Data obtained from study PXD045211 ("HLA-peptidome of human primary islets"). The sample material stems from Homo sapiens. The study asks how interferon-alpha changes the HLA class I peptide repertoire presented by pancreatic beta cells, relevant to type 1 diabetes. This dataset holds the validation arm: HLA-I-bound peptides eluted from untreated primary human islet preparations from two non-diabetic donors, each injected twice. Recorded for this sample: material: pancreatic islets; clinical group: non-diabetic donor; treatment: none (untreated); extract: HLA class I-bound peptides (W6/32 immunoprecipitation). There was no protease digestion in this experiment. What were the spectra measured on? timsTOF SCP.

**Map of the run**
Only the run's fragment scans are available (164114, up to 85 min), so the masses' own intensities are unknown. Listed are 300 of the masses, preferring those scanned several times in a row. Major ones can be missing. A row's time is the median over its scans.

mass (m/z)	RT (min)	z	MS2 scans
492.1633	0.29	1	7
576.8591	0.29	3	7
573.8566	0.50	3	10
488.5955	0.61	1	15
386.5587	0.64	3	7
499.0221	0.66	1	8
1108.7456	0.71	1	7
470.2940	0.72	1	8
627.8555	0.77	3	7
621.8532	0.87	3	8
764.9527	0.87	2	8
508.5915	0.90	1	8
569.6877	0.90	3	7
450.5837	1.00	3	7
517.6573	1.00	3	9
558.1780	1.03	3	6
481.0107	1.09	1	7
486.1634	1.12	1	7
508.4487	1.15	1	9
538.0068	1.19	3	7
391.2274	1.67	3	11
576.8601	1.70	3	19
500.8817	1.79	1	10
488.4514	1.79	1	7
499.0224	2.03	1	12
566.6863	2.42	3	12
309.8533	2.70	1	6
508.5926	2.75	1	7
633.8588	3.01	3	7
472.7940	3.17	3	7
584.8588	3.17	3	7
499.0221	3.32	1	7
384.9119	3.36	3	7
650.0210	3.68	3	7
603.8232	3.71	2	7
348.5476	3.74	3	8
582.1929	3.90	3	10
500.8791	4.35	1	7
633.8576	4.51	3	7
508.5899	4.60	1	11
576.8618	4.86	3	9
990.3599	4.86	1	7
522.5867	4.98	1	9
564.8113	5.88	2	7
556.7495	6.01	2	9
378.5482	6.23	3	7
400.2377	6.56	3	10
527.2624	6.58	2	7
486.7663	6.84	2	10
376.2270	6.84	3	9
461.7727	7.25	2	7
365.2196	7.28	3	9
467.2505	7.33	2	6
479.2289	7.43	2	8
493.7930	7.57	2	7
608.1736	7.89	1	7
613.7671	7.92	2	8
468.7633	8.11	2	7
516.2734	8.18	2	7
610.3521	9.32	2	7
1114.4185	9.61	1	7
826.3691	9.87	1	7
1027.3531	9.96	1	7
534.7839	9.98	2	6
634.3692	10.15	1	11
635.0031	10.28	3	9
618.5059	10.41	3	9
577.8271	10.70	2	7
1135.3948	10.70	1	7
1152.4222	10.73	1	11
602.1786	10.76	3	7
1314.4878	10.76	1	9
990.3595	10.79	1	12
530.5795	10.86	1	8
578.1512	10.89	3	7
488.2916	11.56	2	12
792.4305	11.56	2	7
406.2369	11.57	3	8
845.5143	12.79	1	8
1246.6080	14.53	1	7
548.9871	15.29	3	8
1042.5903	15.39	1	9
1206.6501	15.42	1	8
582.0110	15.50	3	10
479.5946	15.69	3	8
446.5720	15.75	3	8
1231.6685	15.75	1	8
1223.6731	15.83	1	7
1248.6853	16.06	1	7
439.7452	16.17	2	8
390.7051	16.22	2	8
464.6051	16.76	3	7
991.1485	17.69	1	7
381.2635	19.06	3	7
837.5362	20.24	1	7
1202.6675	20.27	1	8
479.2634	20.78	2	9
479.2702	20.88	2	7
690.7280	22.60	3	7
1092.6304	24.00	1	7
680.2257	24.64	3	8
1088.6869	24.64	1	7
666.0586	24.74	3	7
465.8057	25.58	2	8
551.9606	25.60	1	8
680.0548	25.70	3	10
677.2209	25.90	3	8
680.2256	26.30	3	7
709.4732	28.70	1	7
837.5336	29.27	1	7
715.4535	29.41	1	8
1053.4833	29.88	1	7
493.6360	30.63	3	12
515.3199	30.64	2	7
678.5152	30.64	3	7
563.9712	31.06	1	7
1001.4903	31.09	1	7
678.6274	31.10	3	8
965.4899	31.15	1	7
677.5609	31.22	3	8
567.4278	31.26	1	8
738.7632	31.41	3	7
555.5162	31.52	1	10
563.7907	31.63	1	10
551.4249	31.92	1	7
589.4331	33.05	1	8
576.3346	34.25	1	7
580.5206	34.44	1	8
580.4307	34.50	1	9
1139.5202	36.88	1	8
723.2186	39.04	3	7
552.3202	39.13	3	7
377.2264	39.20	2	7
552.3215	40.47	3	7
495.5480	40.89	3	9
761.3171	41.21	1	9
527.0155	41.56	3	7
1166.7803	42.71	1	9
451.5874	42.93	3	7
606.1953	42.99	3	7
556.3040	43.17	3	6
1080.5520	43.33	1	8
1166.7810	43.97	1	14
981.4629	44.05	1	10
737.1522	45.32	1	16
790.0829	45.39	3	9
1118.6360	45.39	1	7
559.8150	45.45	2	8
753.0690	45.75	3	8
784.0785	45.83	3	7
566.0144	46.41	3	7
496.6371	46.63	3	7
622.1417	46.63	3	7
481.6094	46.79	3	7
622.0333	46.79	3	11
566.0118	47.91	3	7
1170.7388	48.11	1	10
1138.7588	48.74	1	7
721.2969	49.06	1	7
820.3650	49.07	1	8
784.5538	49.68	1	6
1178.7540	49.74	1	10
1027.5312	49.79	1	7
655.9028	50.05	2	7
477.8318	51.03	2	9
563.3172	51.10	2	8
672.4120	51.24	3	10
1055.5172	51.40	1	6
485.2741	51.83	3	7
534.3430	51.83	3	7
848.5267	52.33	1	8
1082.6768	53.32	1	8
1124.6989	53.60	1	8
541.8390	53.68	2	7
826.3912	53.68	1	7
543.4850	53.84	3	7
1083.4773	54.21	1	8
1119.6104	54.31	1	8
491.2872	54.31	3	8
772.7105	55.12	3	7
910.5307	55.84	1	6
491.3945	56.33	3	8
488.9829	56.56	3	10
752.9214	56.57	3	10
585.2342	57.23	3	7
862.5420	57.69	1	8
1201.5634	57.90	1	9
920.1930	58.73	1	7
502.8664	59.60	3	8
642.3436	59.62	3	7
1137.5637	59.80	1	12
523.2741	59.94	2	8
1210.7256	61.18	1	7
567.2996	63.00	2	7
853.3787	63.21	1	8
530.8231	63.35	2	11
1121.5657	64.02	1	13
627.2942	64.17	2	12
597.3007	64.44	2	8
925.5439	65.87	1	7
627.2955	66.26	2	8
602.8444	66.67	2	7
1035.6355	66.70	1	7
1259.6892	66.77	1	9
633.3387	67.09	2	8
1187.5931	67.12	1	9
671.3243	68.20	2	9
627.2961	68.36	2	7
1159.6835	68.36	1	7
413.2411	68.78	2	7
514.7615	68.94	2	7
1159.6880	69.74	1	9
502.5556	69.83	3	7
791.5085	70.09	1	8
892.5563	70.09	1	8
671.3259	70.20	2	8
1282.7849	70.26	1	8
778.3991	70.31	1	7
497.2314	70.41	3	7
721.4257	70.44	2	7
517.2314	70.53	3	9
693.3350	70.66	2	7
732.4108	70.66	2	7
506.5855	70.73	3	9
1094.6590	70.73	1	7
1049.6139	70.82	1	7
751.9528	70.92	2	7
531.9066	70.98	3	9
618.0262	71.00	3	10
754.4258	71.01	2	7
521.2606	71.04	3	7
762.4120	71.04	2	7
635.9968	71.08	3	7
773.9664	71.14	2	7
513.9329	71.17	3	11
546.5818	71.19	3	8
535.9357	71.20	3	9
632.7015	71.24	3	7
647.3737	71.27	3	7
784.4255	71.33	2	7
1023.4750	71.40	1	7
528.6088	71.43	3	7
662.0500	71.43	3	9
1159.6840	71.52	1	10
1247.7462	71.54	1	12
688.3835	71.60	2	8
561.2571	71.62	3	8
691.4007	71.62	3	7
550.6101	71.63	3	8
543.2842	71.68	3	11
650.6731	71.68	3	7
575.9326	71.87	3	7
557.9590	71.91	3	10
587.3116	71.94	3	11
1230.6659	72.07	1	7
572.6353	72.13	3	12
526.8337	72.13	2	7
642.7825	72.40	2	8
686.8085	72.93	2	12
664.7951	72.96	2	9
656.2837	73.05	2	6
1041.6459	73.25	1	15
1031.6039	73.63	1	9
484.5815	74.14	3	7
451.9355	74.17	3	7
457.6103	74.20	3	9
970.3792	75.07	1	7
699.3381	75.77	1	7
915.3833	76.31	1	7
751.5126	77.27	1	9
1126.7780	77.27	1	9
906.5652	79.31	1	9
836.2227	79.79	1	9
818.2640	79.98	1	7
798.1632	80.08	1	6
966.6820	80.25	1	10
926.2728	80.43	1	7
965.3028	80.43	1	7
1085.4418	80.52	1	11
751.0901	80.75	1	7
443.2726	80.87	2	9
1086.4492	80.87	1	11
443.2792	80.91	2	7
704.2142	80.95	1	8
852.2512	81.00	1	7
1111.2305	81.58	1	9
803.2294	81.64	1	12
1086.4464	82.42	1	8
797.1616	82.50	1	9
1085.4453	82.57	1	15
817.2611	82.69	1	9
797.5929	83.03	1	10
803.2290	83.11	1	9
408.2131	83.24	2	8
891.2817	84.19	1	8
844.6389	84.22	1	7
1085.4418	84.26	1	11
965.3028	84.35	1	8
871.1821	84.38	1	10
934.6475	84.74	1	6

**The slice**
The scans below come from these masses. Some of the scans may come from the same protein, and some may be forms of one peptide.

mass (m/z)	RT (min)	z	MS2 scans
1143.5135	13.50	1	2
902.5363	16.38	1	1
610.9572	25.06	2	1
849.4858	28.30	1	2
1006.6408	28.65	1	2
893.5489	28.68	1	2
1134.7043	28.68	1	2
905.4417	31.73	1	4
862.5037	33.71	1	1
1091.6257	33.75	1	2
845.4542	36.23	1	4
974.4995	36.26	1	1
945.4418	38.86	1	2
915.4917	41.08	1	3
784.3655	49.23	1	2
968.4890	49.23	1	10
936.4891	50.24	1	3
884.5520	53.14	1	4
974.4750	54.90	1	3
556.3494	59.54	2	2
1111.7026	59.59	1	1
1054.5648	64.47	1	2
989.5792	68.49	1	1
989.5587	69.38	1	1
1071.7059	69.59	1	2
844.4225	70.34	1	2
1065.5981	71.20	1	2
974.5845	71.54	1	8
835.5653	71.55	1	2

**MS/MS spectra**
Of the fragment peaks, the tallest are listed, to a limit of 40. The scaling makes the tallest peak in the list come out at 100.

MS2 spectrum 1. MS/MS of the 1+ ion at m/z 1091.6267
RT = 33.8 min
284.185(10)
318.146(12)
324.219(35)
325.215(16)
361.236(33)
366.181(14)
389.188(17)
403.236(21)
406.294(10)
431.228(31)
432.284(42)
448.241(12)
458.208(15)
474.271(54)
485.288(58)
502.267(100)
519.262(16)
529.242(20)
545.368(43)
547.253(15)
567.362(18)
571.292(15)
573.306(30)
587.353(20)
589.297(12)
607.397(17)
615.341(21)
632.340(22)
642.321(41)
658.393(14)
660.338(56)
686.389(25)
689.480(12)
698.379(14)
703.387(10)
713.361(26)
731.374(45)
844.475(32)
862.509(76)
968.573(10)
Candidate peptides:
#1 ASAPGYLAITK	0.99
Protein: Carboxypeptidase E (CPE, P16870)
Fragment assignments: 432.284 y4+, 545.368 y5+, 862.509 y8+, 547.253 b6+, 660.338 b7+, 731.374 b8+, 366.181 b5-H2O+, 529.242 b6-H2O+, 642.321 b7-H2O+, 713.361 b8-H2O+, 519.262 a6+, 632.340 a7+, 703.387 a8+, 318.146 int. PGY, 389.188 int. APGY, 431.228 int. PGYL, 502.267 int. PGYLA

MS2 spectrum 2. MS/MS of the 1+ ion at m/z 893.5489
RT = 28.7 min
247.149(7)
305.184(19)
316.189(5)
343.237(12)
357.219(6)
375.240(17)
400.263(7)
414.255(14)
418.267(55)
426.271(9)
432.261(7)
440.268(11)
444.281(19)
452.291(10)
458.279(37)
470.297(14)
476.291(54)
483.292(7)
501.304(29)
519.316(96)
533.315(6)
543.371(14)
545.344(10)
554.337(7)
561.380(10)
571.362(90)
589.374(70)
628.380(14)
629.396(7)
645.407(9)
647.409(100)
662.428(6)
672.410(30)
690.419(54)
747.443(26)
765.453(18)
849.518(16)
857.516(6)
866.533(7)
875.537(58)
Candidate peptides:
#1 FVKTLTGK	0.99
Protein: Ubiquitin-ribosomal protein eL40 fusion protein (UBA52, P62987) (or a close relative)
Fragment assignments: 305.184 y3+, 418.267 y4+, 519.316 y5+, 647.409 y6+, 247.149 b2+, 375.240 b3+, 476.291 b4+, 589.374 b5+, 690.419 b6+, 747.443 b7+, 400.263 y4-H2O+, 501.304 y5-H2O+, 629.396 y6-H2O+, 458.279 b4-H2O+, 571.362 b5-H2O+, 672.410 b6-H2O+, 561.380 a5+, 662.428 a6+, 875.537 p-H2O+, 316.189 int. TLT, 343.237 int. KTL, 444.281 int. KTLT

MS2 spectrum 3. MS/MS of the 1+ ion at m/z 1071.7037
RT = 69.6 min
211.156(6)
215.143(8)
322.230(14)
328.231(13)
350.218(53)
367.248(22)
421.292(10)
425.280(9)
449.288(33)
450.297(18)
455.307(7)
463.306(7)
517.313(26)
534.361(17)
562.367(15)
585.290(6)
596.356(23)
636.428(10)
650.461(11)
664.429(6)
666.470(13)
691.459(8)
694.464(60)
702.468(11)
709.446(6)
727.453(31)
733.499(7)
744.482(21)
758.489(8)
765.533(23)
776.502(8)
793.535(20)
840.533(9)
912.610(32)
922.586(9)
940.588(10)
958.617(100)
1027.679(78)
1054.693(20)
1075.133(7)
Candidate peptides:
#1 TLLPLRVFL	0.99
Protein: Transmembrane anterior posterior transformation protein 1 homolog (TAPT1, Q6NXT6)
Fragment assignments: 534.361 y4+, 744.482 y6+, 215.143 b2+, 328.231 b3+, 425.280 b4+, 694.464 b6+, 793.535 b7+, 940.588 b8+, 517.313 y4-NH3+, 727.453 y6-NH3+, 840.533 y7-NH3+, 776.502 b7-NH3+, 922.586 b8-H2O+, 666.470 a6+, 765.533 a7+, 912.610 a8+, 1054.693 p-NH3+, 367.248 int. PLR

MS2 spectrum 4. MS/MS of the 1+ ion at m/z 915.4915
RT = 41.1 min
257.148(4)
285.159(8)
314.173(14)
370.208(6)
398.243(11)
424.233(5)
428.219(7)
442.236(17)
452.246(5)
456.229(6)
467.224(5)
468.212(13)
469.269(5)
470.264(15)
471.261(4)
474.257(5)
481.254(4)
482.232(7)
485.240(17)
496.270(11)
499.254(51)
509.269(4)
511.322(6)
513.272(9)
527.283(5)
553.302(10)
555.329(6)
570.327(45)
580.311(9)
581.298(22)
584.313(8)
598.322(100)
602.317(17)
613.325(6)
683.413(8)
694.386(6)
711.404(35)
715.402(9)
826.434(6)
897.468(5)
Candidate peptides:
#1 AEIQGVIDA	0.99
Protein: AP-3 complex subunit mu-1 (AP3M1, Q9Y2T2) (or a close relative)
Fragment assignments: 474.257 y5+, 602.317 y6+, 715.402 y7+, 314.173 b3+, 442.236 b4+, 499.254 b5+, 598.322 b6+, 711.404 b7+, 826.434 b8+, 584.313 y6-H2O+, 482.232 b5-NH3+, 580.311 b6-H2O+, 581.298 b6-NH3+, 694.386 b7-NH3+, 471.261 a5+, 570.327 a6+, 683.413 a7+, 897.468 p-H2O+, 285.159 int. QGV, 398.243 int. IQGV, 428.219 int. EIQG

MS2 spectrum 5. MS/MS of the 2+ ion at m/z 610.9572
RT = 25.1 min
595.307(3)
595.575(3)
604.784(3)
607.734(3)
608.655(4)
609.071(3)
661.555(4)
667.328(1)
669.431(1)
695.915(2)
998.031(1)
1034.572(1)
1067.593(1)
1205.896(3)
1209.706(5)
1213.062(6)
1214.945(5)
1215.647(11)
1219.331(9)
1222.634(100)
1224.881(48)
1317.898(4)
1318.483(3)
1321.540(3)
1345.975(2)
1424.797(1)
Candidate peptides: no reliable match

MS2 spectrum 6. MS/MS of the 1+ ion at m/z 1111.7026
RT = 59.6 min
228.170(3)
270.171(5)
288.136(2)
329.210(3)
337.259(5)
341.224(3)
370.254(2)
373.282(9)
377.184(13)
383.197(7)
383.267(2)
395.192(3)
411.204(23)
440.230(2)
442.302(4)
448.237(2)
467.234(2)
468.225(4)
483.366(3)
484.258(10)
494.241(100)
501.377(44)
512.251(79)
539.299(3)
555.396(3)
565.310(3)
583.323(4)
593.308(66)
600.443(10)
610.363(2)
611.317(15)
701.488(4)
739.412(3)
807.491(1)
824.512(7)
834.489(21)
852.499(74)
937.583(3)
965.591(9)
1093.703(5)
Candidate peptides:
#1 INHFVKLLK	0.99
Protein: DNA transposase THAP9 (THAP9, Q9H5L6)
Fragment assignments: 373.282 y3+, 501.377 y4+, 600.443 y5+, 512.251 b4+, 611.317 b5+, 739.412 b6+, 852.499 b7+, 965.591 b8+, 483.366 y4-H2O+, 494.241 b4-H2O+, 593.308 b5-H2O+, 834.489 b7-H2O+, 484.258 a4+, 583.323 a5+, 824.512 a7+, 937.583 a8+, 1093.703 p-H2O+, 228.170 int. VK

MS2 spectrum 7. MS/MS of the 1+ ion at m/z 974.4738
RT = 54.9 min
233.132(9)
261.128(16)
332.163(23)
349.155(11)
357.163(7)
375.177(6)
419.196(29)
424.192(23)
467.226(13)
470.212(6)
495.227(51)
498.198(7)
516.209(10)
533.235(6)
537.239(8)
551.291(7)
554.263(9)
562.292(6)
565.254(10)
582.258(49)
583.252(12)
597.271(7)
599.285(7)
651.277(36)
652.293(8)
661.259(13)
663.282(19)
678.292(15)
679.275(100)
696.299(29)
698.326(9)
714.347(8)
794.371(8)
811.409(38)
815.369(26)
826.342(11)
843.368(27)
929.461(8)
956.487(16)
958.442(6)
Candidate peptides:
#1 YPYASNFL	0.99
Protein: Lysosomal Pro-X carboxypeptidase (PRCP, P42785)
Fragment assignments: 551.291 y5+, 714.347 y6+, 811.409 y7+, 261.128 b2+, 424.192 b3+, 495.227 b4+, 582.258 b5+, 696.299 b6+, 843.368 b7+, 794.371 y7-NH3+, 678.292 b6-H2O+, 679.275 b6-NH3+, 826.342 b7-NH3+, 233.132 a2+, 467.226 a4+, 554.263 a5+, 815.369 a7+, 956.487 p-H2O+, 332.163 int. PYA, 349.155 int. SNF, 419.196 int. PYAS, 533.235 int. PYASN, 583.252 b5+ isotope

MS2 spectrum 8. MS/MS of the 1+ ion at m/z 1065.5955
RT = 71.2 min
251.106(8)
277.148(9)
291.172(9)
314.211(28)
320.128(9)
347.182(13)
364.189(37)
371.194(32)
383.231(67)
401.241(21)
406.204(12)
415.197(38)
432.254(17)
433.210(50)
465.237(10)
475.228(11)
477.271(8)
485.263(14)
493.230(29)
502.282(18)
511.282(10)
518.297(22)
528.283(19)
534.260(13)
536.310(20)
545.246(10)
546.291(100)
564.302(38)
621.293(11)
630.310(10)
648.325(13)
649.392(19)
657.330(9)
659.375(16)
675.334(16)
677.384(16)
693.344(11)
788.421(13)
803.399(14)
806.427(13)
Candidate peptides:
#1 SLISYLEQI	0.99
Protein: Carboxypeptidase E (CPE, P16870)
Fragment assignments: 502.282 y4+, 314.211 b3+, 401.241 b4+, 564.302 b5+, 677.384 b6+, 806.427 b7+, 371.194 y3-H2O+, 485.263 y4-NH3+, 648.325 y5-NH3+, 383.231 b4-H2O+, 546.291 b5-H2O+, 659.375 b6-H2O+, 788.421 b7-H2O+, 536.310 a5+, 649.392 a6+, 251.106 int. SY, 364.189 int. ISY, 477.271 int. LISY, 493.230 int. SYLE, 534.260 int. YLEQ

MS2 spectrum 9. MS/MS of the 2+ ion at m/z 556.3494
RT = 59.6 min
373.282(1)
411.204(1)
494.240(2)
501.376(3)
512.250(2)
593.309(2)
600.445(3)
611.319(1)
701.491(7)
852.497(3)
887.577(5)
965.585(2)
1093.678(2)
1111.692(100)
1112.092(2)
The same neutral mass as scan 6, at another charge and at about the same time. Recurring here: that scan's b4+, b5+, b7+, b8+, y3+, y4+ and y5+.
Candidate peptides:
#1 INHFVKLLK	0.85
Protein: DNA transposase THAP9 (THAP9, Q9H5L6)
Fragment assignments: 373.282 y3+, 501.376 y4+, 600.445 y5+, 512.250 b4+, 611.319 b5+, 852.497 b7+, 965.585 b8+, 494.240 b4-H2O+, 593.309 b5-H2O+, 1111.692 p+

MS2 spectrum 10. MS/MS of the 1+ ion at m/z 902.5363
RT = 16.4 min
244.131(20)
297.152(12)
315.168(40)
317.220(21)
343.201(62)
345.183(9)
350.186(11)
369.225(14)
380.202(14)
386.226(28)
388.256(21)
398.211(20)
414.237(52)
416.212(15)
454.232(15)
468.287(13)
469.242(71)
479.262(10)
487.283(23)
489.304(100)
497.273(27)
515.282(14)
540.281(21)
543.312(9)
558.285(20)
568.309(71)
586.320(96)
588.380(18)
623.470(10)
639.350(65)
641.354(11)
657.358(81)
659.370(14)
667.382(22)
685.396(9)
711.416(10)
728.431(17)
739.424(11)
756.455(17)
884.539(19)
Candidate peptides:
#1 ATAAVTAAVK	0.99
Protein: Receptor expression-enhancing protein 3 (REEP3, Q6NUK4)
Fragment assignments: 317.220 y3+, 388.256 y4+, 489.304 y5+, 588.380 y6+, 244.131 b3+, 315.168 b4+, 414.237 b5+, 515.282 b6+, 586.320 b7+, 657.358 b8+, 497.273 b6-H2O+, 568.309 b7-H2O+, 639.350 b8-H2O+, 487.283 a6+, 884.539 p-H2O+, 343.201 int. TAAV

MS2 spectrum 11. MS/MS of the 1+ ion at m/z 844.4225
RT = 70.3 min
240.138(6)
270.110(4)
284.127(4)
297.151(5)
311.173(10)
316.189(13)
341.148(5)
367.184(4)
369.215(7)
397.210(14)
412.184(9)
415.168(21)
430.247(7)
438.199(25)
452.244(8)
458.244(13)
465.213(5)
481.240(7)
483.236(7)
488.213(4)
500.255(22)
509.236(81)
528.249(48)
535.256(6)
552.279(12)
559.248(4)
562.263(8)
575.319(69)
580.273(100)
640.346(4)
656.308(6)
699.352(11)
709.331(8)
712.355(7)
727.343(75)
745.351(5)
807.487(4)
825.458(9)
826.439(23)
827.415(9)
Candidate peptides:
#1 GPDPAAAFV	0.99
Protein: Insulin (INS, P01308) (or a close relative)
Fragment assignments: 575.319 y6+, 270.110 b3+, 438.199 b5+, 509.236 b6+, 580.273 b7+, 727.343 b8+, 562.263 b7-H2O+, 709.331 b8-H2O+, 481.240 a6+, 552.279 a7+, 699.352 a8+, 240.138 int. PAA, 284.127 int. DPA, 311.173 int. PAAA, 458.244 int. PAAAF

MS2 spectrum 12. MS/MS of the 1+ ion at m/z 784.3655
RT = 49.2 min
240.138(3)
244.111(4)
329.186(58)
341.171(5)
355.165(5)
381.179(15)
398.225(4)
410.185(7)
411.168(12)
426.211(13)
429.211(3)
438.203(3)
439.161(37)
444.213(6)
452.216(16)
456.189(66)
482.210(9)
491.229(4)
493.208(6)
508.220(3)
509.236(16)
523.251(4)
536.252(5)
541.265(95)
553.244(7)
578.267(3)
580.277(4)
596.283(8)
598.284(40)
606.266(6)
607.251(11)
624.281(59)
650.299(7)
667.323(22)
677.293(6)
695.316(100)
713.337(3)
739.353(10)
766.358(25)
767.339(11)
Candidate peptides:
#1 WGPDPAAA	0.99
Protein: Insulin (INS, P01308) (or a close relative)
Fragment assignments: 329.186 y4+, 444.213 y5+, 541.265 y6+, 598.284 y7+, 244.111 b2+, 341.171 b3+, 456.189 b4+, 553.244 b5+, 624.281 b6+, 695.316 b7+, 426.211 y5-H2O+, 523.251 y6-H2O+, 580.277 y7-H2O+, 606.266 b6-H2O+, 677.293 b7-H2O+, 596.283 a6+, 667.323 a7+, 766.358 p-H2O+, 767.339 p-NH3+, 240.138 int. PAA, 355.165 int. DPAA, 381.179 int. PDPA, 452.216 int. PDPAA

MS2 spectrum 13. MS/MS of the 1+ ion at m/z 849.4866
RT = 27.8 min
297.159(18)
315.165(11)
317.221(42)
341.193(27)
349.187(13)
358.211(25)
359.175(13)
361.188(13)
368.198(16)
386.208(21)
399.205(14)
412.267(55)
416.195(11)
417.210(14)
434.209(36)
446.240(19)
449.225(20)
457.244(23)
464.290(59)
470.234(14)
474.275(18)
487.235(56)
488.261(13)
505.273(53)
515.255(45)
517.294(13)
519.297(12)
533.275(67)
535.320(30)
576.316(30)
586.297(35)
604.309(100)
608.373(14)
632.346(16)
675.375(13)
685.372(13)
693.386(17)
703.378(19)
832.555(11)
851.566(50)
Candidate peptides:
#1 GVSAAFAVK	0.99
Protein: eIF5-mimic protein 2 (BZW1, Q7L1Q6)
Fragment assignments: 317.221 y3+, 464.290 y4+, 535.320 y5+, 693.386 y7+, 315.165 b4+, 386.208 b5+, 533.275 b6+, 604.309 b7+, 703.378 b8+, 675.375 y7-H2O+, 297.159 b4-H2O+, 368.198 b5-H2O+, 515.255 b6-H2O+, 586.297 b7-H2O+, 685.372 b8-H2O+, 358.211 a5+, 505.273 a6+, 576.316 a7+, 361.188 int. AAFA

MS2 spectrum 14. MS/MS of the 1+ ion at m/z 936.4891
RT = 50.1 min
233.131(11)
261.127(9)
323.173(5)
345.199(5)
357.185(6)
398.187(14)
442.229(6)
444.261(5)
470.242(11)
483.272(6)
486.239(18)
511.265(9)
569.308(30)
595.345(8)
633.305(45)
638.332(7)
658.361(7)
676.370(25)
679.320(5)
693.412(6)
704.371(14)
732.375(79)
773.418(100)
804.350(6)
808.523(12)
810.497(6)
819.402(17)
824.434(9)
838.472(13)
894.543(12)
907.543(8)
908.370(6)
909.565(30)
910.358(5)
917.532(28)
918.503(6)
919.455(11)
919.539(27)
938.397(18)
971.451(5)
Candidate peptides:
#1 YPPGAFVSV	0.99
Protein: Phospholipase A-2-activating protein (PLAA, Q9Y263)
Fragment assignments: 676.370 y7+, 773.418 y8+, 261.127 b2+, 486.239 b5+, 633.305 b6+, 732.375 b7+, 819.402 b8+, 658.361 y7-H2O+, 233.131 a2+, 704.371 a7+, 919.455 p-NH3+, 323.173 int. PPGA, 470.242 int. PPGAF, 569.308 int. PPGAFV

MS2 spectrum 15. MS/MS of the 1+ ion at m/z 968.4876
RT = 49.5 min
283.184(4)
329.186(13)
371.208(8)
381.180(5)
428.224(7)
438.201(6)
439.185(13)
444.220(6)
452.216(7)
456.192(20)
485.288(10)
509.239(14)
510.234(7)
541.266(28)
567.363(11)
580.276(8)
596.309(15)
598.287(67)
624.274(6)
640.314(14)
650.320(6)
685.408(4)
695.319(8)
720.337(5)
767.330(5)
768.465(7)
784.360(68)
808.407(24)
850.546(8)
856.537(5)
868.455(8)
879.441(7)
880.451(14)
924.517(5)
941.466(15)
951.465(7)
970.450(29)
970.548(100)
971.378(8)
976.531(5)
Compared with scan 12, this peptide measures about 184.12 Da heavier. Shared peaks include scan 12's y4+, y5+, y6+ and y7+. Shifted by that mass: scan 12's b2+ to 428.224 (b4+ here), b4+ to 640.314 (b6+ here), b6+ to 808.407 (b8+ here), b7+ to 879.441 (b9+ here).
Candidate peptides:
#1 ALWGPDPAAA	0.99
Protein: Insulin (INS, P01308) (or a close relative)
Fragment assignments: 329.186 y4+, 444.220 y5+, 541.266 y6+, 598.287 y7+, 784.360 y8+, 371.208 b3+, 428.224 b4+, 640.314 b6+, 808.407 b8+, 879.441 b9+, 580.276 y7-H2O+, 951.465 p-NH3+, 381.180 int. PDPA, 452.216 int. PDPAA, 456.192 int. WGPD

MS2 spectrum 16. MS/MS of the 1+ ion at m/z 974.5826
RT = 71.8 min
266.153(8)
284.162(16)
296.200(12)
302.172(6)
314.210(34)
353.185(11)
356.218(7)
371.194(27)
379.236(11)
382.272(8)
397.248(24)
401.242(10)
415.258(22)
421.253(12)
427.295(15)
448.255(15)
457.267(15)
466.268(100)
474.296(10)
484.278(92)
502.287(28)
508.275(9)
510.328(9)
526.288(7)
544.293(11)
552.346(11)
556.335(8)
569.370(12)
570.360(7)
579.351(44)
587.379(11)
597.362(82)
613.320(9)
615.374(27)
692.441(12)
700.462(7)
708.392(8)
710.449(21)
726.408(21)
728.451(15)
Candidate peptides:
#1 SLISTILEV	0.98
Protein: Phospholipase A-2-activating protein (PLAA, Q9Y263)
Fragment assignments: 314.210 b3+, 401.242 b4+, 502.287 b5+, 615.374 b6+, 728.451 b7+, 556.335 y5-H2O+, 484.278 b5-H2O+, 597.362 b6-H2O+, 710.449 b7-H2O+, 474.296 a5+, 587.379 a6+, 700.462 a7+, 284.162 int. IST-H2O, 302.172 int. IST, 356.218 int. ILE, 415.258 int. LIST, 457.267 int. TILE

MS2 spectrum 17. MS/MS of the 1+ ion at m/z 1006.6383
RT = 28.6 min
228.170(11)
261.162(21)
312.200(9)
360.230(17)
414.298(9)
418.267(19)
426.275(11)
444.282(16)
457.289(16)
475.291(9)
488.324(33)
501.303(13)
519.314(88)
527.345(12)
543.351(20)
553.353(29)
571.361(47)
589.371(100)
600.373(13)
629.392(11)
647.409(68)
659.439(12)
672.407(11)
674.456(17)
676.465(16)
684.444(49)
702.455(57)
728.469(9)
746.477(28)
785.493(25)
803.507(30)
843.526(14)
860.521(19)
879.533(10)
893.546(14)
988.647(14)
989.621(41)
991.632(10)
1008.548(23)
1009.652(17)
Relative to scan 2, this peptide measures about 113.09 Da heavier. Recurring here: scan 2's y4+, y5+ and y6+. Shifted by that mass: scan 2's b2+ to 360.230 (b3+ here), b3+ to 488.324 (b4+ here), b4+ to 589.371 (b5+ here), b5+ to 702.455 (b6+ here), b6+ to 803.507 (b7+ here).
Candidate peptides:
#1 IFVKTLTGK	0.99
Protein: Ubiquitin-ribosomal protein eL40 fusion protein (UBA52, P62987) (or a close relative)
Fragment assignments: 418.267 y4+, 519.314 y5+, 647.409 y6+, 746.477 y7+, 893.546 y8+, 261.162 b2+, 360.230 b3+, 488.324 b4+, 589.371 b5+, 702.455 b6+, 803.507 b7+, 860.521 b8+, 501.303 y5-H2O+, 629.392 y6-H2O+, 728.469 y7-H2O+, 571.361 b5-H2O+, 684.444 b6-H2O+, 785.493 b7-H2O+, 674.456 a6+, 228.170 int. VK, 444.282 int. KTLT

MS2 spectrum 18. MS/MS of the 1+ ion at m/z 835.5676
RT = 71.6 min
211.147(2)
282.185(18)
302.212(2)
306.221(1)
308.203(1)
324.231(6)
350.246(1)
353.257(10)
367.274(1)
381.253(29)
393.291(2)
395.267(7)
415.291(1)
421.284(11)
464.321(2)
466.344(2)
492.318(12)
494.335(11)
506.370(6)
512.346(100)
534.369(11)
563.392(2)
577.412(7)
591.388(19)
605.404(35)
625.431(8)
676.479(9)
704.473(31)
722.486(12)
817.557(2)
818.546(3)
Candidate peptides:
#1 IPLPLAVL	0.90
#2 IPIPLAVI	0.10
I/L variants: identical fragment masses.
Protein: Transmembrane anterior posterior transformation protein 1 homolog (TAPT1, Q6NXT6) (or a close relative)
Fragment assignments (first sequence): 302.212 y3+, 415.291 y4+, 512.346 y5+, 625.431 y6+, 722.486 y7+, 211.147 b2+, 324.231 b3+, 421.284 b4+, 534.369 b5+, 605.404 b6+, 704.473 b7+, 393.291 a4+, 506.370 a5+, 577.412 a6+, 676.479 a7+, 817.557 p-H2O+, 818.546 p-NH3+, 282.185 int. PLA, 308.203 int. PLP, 381.253 int. PLAV, 395.267 int. LPLA, 492.318 int. PLPLA, 591.388 int. PLPLAV

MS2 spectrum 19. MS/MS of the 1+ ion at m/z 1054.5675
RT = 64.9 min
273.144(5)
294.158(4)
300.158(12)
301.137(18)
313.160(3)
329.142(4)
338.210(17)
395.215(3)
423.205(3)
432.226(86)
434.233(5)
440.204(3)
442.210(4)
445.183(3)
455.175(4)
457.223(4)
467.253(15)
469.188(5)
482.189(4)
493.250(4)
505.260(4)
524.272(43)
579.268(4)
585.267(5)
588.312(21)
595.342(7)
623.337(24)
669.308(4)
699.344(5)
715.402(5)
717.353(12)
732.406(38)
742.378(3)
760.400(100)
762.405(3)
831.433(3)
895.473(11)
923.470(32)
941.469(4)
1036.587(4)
Candidate peptides:
#1 [Gln->pyro-Glu]-QILEGVHYL	0.99
Protein: Mitogen-activated protein kinase kinase kinase 2 (MAP3K2, Q9Y2U5)
Fragment assignments: 432.226 y3+, 588.312 y5+, 717.353 y6+, 338.210 b3+, 467.253 b4+, 524.272 b5+, 623.337 b6+, 760.400 b7+, 923.470 b8+, 699.344 y6-H2O+, 742.378 b7-H2O+, 595.342 a6+, 732.406 a7+, 895.473 a8+, 294.158 int. GVH, 300.158 int. LEG, 423.205 int. EGVH, 457.223 int. GVHY

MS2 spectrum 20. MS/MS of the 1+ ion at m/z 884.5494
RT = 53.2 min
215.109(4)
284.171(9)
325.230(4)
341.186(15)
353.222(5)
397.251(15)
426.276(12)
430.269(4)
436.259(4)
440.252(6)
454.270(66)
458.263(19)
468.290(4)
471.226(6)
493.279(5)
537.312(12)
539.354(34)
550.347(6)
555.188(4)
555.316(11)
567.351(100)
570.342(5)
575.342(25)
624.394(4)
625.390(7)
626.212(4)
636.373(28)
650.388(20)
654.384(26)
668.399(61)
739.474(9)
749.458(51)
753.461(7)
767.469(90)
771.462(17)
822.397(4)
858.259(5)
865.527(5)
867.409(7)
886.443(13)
Candidate peptides:
#1 IPVSGITVV	0.95
Protein: Grainyhead-like protein 2 homolog (GRHL2, Q6ISB3)
Fragment assignments: 575.342 y6+, 771.462 y8+, 397.251 b4+, 454.270 b5+, 567.351 b6+, 668.399 b7+, 767.469 b8+, 753.461 y8-H2O+, 436.259 b5-H2O+, 650.388 b7-H2O+, 749.458 b8-H2O+, 426.276 a5+, 539.354 a6+, 739.474 a8+, 341.186 int. PVSG, 555.316 int. PVSGIT

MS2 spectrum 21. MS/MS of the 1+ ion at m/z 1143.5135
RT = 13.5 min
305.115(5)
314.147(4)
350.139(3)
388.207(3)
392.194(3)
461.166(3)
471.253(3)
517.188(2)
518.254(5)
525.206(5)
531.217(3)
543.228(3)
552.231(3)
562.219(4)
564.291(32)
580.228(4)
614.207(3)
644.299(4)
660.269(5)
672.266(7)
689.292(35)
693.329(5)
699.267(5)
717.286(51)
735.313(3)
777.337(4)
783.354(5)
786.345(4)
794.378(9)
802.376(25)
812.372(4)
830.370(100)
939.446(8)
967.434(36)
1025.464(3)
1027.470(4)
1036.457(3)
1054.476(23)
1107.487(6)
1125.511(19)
Candidate peptides:
#1 GEYTEHLHSA	0.99
Protein: Alpha-globin transcription factor CP2 (TFCP2, Q12800) (or a close relative)
Fragment assignments: 314.147 y3+, 564.291 y5+, 693.329 y6+, 794.378 y7+, 350.139 b3+, 580.228 b5+, 717.286 b6+, 830.370 b7+, 967.434 b8+, 1054.476 b9+, 939.446 y8-H2O+, 562.219 b5-H2O+, 699.267 b6-H2O+, 812.372 b7-H2O+, 1036.457 b9-H2O+, 552.231 a5+, 689.292 a6+, 802.376 a7+, 1125.511 p-H2O+, 388.207 int. HLH, 531.217 int. YTEH

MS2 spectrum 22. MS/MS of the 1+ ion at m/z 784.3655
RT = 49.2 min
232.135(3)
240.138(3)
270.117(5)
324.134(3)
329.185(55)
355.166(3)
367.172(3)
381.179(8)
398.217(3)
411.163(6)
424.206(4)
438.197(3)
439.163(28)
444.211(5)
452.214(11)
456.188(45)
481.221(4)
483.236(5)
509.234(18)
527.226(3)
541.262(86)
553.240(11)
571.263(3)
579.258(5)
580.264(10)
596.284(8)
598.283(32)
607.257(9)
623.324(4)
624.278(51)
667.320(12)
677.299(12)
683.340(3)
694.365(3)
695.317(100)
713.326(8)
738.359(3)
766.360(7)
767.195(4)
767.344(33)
Same precursor as scan 12 and at about the same time. Shared peaks include scan 12's b4+, b5+, b6+, b7+, y4+, y5+, y6+ and y7+.
Candidate peptides:
#1 WGPDPAAA	0.99
Protein: Insulin (INS, P01308) (or a close relative)
Fragment assignments: 329.185 y4+, 444.211 y5+, 541.262 y6+, 598.283 y7+, 456.188 b4+, 553.240 b5+, 624.278 b6+, 695.317 b7+, 677.299 b7-H2O+, 596.284 a6+, 667.320 a7+, 766.360 p-H2O+, 767.344 p-NH3+, 240.138 int. PAA, 355.166 int. DPAA, 381.179 int. PDPA, 452.214 int. PDPAA

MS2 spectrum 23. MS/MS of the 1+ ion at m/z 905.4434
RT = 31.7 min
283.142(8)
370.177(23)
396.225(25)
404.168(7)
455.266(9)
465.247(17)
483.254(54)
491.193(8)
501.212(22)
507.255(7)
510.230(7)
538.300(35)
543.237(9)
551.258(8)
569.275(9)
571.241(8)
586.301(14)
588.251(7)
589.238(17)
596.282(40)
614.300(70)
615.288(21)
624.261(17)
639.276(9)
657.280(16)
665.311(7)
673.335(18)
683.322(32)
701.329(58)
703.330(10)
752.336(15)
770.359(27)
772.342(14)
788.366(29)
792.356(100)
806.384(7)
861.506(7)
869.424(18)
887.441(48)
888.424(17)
Candidate peptides:
#1 LPANSMSSV	0.99
Protein: Rho guanine nucleotide exchange factor 12 (ARHGEF12, Q9NZN5)
Fragment assignments: 510.230 y5+, 624.261 y6+, 792.356 y8+, 396.225 b4+, 483.254 b5+, 614.300 b6+, 701.329 b7+, 788.366 b8+, 465.247 b5-H2O+, 596.282 b6-H2O+, 683.322 b7-H2O+, 770.359 b8-H2O+, 455.266 a5+, 586.301 a6+, 673.335 a7+, 887.441 p-H2O+, 888.424 p-NH3+, 283.142 int. PAN, 370.177 int. PANS, 501.212 int. PANSM, 588.251 int. PANSMS

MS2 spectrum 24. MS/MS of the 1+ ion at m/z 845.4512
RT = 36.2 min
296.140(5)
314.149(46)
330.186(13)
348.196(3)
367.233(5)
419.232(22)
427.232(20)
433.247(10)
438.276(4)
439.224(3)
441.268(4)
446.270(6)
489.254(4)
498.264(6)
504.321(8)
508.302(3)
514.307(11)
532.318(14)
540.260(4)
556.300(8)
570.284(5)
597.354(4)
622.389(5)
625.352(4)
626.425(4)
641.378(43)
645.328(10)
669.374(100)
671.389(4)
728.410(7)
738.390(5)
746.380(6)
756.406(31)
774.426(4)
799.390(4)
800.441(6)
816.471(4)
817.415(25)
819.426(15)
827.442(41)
Candidate peptides:
#1 VTFALHSA	0.99
Protein: Angio-associated migratory cell protein (AAMP, Q13685)
Fragment assignments: 314.149 y3+, 427.232 y4+, 498.264 y5+, 645.328 y6+, 746.380 y7+, 348.196 b3+, 419.232 b4+, 532.318 b5+, 669.374 b6+, 756.406 b7+, 296.140 y3-H2O+, 514.307 b5-H2O+, 738.390 b7-H2O+, 504.321 a5+, 641.378 a6+, 728.410 a7+, 827.442 p-H2O+, 433.247 int. TFAL

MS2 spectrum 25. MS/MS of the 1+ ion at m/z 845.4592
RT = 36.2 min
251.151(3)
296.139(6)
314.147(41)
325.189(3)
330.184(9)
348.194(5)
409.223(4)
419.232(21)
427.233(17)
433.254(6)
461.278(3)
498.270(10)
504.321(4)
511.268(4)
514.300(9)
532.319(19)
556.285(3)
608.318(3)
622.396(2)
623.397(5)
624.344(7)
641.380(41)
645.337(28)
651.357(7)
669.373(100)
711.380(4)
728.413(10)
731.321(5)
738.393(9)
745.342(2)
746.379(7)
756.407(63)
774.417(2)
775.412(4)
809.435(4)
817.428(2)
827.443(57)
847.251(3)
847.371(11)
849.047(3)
The same precursor as scan 24 and at about the same time. The peaks in common include that scan's b5+, b6+, b7+, y3+, y4+, y5+, y6+ and y7+.
Candidate peptides:
#1 VTFALHSA	0.99
Protein: Angio-associated migratory cell protein (AAMP, Q13685)
Fragment assignments: 314.147 y3+, 427.233 y4+, 498.270 y5+, 645.337 y6+, 746.379 y7+, 348.194 b3+, 419.232 b4+, 532.319 b5+, 669.373 b6+, 756.407 b7+, 296.139 y3-H2O+, 409.223 y4-H2O+, 514.300 b5-H2O+, 651.357 b6-H2O+, 738.393 b7-H2O+, 504.321 a5+, 641.380 a6+, 728.413 a7+, 827.443 p-H2O+, 251.151 int. LH

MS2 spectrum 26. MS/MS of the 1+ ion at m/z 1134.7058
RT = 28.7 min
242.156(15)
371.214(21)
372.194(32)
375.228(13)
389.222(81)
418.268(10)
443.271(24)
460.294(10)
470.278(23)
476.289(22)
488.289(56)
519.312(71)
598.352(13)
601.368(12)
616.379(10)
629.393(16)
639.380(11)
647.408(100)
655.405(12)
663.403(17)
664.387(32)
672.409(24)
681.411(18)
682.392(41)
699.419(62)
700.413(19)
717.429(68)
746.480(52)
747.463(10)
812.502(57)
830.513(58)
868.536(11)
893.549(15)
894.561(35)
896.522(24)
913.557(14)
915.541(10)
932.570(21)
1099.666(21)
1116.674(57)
Compared with scan 17, this peptide measures about 128.07 Da heavier. Recurring here: that scan's y4+, y5+, y6+, y7+ and y8+. Moved by the same mass: scan 17's b2+ to 389.222 (b3+ here), b3+ to 488.289 (b4+ here), b4+ to 616.379 (b5+ here), b5+ to 717.429 (b6+ here), b6+ to 830.513 (b7+ here).
Candidate peptides:
#1 QIFVKTLTGK	0.99
Protein: Ubiquitin-ribosomal protein eL40 fusion protein (UBA52, P62987) (or a close relative)
Fragment assignments: 418.268 y4+, 519.312 y5+, 647.408 y6+, 746.480 y7+, 893.549 y8+, 242.156 b2+, 389.222 b3+, 488.289 b4+, 616.379 b5+, 717.429 b6+, 830.513 b7+, 629.393 y6-H2O+, 699.419 b6-H2O+, 700.413 b6-NH3+, 812.502 b7-H2O+, 913.557 b8-H2O+, 460.294 a4+, 1116.674 p-H2O+, 476.289 int. FVKT

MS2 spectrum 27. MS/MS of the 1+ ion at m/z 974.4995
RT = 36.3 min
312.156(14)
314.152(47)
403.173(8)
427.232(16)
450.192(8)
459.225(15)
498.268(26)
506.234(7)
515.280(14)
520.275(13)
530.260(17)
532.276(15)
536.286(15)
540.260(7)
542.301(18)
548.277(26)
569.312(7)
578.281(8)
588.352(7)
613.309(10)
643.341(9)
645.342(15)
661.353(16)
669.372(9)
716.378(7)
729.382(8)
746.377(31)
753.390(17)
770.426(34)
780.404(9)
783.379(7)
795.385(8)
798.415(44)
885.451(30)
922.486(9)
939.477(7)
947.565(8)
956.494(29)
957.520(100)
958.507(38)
Compared with scan 25, this peptide measures about 129.04 Da heavier. Recurring here: that scan's y3+, y4+, y5+, y6+ and y7+. Moved by the same mass: scan 25's b4+ to 548.277 (b5+ here), b5+ to 661.353 (b6+ here), b6+ to 798.415 (b7+ here), b7+ to 885.451 (b8+ here).
Candidate peptides:
#1 EVTFALHSA	0.99
Protein: Angio-associated migratory cell protein (AAMP, Q13685)
Fragment assignments: 314.152 y3+, 427.232 y4+, 498.268 y5+, 645.342 y6+, 746.377 y7+, 548.277 b5+, 661.353 b6+, 798.415 b7+, 885.451 b8+, 459.225 b4-H2O+, 530.260 b5-H2O+, 643.341 b6-H2O+, 780.404 b7-H2O+, 520.275 a5+, 770.426 a7+, 956.494 p-H2O+

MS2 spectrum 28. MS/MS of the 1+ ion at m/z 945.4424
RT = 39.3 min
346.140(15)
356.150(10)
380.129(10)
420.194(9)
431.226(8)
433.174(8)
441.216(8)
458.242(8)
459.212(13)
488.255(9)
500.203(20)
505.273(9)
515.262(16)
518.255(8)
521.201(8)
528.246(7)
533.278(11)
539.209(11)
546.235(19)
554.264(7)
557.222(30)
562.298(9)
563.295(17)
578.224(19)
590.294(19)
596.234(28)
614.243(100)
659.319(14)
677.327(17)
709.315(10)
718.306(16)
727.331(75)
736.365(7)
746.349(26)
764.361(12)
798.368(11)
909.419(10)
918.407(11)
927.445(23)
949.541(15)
Candidate peptides:
#1 FAIGGSGSSY	0.99
Protein: Proteasome subunit beta type-6 (PSMB6, P28072)
Fragment assignments: 356.150 y3+, 500.203 y5+, 557.222 y6+, 614.243 y7+, 727.331 y8+, 798.368 y9+, 533.278 b6+, 590.294 b7+, 677.327 b8+, 764.361 b9+, 539.209 y6-H2O+, 596.234 y7-H2O+, 709.315 y8-H2O+, 515.262 b6-H2O+, 659.319 b8-H2O+, 746.349 b9-H2O+, 505.273 a6+, 562.298 a7+, 736.365 a9+

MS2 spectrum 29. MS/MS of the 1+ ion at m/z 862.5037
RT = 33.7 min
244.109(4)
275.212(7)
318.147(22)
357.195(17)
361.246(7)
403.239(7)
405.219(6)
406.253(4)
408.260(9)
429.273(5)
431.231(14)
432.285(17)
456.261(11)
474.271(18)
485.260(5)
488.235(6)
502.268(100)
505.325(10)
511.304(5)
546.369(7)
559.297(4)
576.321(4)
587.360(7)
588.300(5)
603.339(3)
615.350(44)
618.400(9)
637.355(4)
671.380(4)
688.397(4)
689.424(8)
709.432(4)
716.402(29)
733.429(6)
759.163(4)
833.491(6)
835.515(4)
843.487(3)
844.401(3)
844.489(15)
Candidate peptides:
#1 PGYLAITK	0.98
Protein: Carboxypeptidase E (CPE, P16870)
Fragment assignments: 361.246 y3+, 432.285 y4+, 318.147 b3+, 431.231 b4+, 502.268 b5+, 615.350 b6+, 716.402 b7+, 403.239 a4+, 474.271 a5+, 587.360 a6+, 688.397 a7+, 844.489 p-H2O+, 405.219 int. GYLA

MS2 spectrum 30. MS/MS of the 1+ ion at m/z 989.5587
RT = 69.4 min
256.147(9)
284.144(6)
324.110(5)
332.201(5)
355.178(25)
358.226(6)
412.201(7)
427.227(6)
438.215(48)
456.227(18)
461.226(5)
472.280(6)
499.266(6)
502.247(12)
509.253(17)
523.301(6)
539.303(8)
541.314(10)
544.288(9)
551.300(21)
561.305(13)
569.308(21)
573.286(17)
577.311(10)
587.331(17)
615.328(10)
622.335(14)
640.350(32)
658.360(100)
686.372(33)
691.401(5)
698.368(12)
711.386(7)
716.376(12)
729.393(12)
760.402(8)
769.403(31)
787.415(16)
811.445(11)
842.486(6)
Candidate peptides:
#1 FLAPWATIA	0.99
Protein: Lysosomal Pro-X carboxypeptidase (PRCP, P42785)
Fragment assignments: 561.305 y5+, 658.360 y6+, 729.393 y7+, 842.486 y8+, 332.201 b3+, 615.328 b5+, 686.372 b6+, 787.415 b7+, 640.350 y6-H2O+, 711.386 y7-H2O+, 769.403 b7-H2O+, 587.331 a5+, 256.147 int. PW-CO, 284.144 int. PW, 355.178 int. APW, 456.227 int. PWAT, 569.308 int. PWATI

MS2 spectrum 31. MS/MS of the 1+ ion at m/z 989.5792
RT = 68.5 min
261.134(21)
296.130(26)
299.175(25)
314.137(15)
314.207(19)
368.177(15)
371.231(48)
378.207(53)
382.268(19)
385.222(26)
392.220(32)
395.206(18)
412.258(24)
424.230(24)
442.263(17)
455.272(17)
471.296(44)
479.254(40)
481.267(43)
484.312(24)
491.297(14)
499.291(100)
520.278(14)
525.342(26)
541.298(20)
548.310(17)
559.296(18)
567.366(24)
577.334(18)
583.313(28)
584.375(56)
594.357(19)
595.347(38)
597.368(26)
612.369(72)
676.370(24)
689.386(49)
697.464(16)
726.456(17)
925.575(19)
Candidate peptides:
#1 SLLQGIIM[Oxidation]V	0.99
Protein: Solute carrier family 41 member 2 (SLC41A2, Q96JW4)
Fragment assignments: 378.207 y3+, 491.297 y4+, 548.310 y5+, 676.370 y6+, 314.207 b3+, 442.263 b4+, 499.291 b5+, 612.369 b6+, 484.312 y5-CH4SO+, 481.267 b5-H2O+, 594.357 b6-H2O+, 595.347 b6-NH3+, 471.296 a5+, 584.375 a6+, 925.575 p-CH4SO+, 299.175 int. LQG, 412.258 int. LLQG

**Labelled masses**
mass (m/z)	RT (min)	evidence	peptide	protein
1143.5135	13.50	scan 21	GEYTEHLHSA	TFCP2 (or a close relative)
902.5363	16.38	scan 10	ATAAVTAAVK	REEP3
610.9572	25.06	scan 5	not assigned	-
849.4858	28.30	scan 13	GVSAAFAVK	BZW1
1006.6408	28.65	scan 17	IFVKTLTGK	UBA52 (or a close relative)
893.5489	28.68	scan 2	FVKTLTGK	UBA52 (or a close relative)
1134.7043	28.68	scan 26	QIFVKTLTGK	UBA52 (or a close relative)
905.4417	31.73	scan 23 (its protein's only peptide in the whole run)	LPANSMSSV	ARHGEF12 (rests on one peptide)
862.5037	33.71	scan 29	PGYLAITK	CPE
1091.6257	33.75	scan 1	ASAPGYLAITK	CPE
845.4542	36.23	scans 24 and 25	VTFALHSA	AAMP
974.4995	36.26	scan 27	EVTFALHSA	AAMP
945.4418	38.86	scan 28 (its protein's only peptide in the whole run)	FAIGGSGSSY	PSMB6 (rests on one peptide)
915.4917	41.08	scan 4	AEIQGVIDA	AP3M1 (or a close relative)
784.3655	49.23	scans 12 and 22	WGPDPAAA	INS (or a close relative)
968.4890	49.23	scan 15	ALWGPDPAAA	INS (or a close relative)
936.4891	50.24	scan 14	YPPGAFVSV	PLAA
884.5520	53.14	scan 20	IPVSGITVV	GRHL2
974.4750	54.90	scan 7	YPYASNFL	PRCP
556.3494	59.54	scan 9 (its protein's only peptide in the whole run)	INHFVKLLK	THAP9 (rests on one peptide)
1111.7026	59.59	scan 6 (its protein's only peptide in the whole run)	INHFVKLLK	THAP9 (rests on one peptide)
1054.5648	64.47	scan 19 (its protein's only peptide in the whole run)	[Gln->pyro-Glu]-QILEGVHYL	MAP3K2 (rests on one peptide)
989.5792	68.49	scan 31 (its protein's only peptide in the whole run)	SLLQGIIM[Oxidation]V	SLC41A2 (rests on one peptide)
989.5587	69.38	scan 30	FLAPWATIA	PRCP
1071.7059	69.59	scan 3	TLLPLRVFL	TAPT1
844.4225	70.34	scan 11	GPDPAAAFV	INS (or a close relative)
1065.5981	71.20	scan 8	SLISYLEQI	CPE
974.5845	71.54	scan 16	SLISTILEV	PLAA
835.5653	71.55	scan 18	IPLPLAVL	TAPT1 (or a close relative)

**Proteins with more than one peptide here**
- Scans 1, 8 and 29: 3 peptides of Carboxypeptidase E (CPE, P16870). These scans cover residues 364-372 and 423-433 of its 476 residues.
- Scans 2, 17 and 26: 3 peptides of Ubiquitin-ribosomal protein eL40 fusion protein (UBA52, P62987). These scans cover residues 2-11 of its 128 residues. Each could also come from a close relative.
- Scans 3 and 18: 2 peptides of Transmembrane anterior posterior transformation protein 1 homolog (TAPT1, Q6NXT6). These scans cover residues 128-136 and 405-412 of its 567 residues. 1 of the peptides could also come from a close relative.
- Scans 7 and 30: 2 peptides of Lysosomal Pro-X carboxypeptidase (PRCP, P42785). These scans cover residues 13-21 and 291-298 of its 496 residues.
- Scans 11, 12, 15 and 22: 3 peptides of Insulin (INS, P01308). These scans cover residues 15-26 of its 110 residues. Each could also come from a close relative.
- Scans 14 and 16: 2 peptides of Phospholipase A-2-activating protein (PLAA, Q9Y263). These scans cover residues 29-37 and 727-735 of its 795 residues.
- Scans 24, 25 and 27: 2 peptides of Angio-associated migratory cell protein (AAMP, Q13685). These scans cover residues 84-92 of its 434 residues.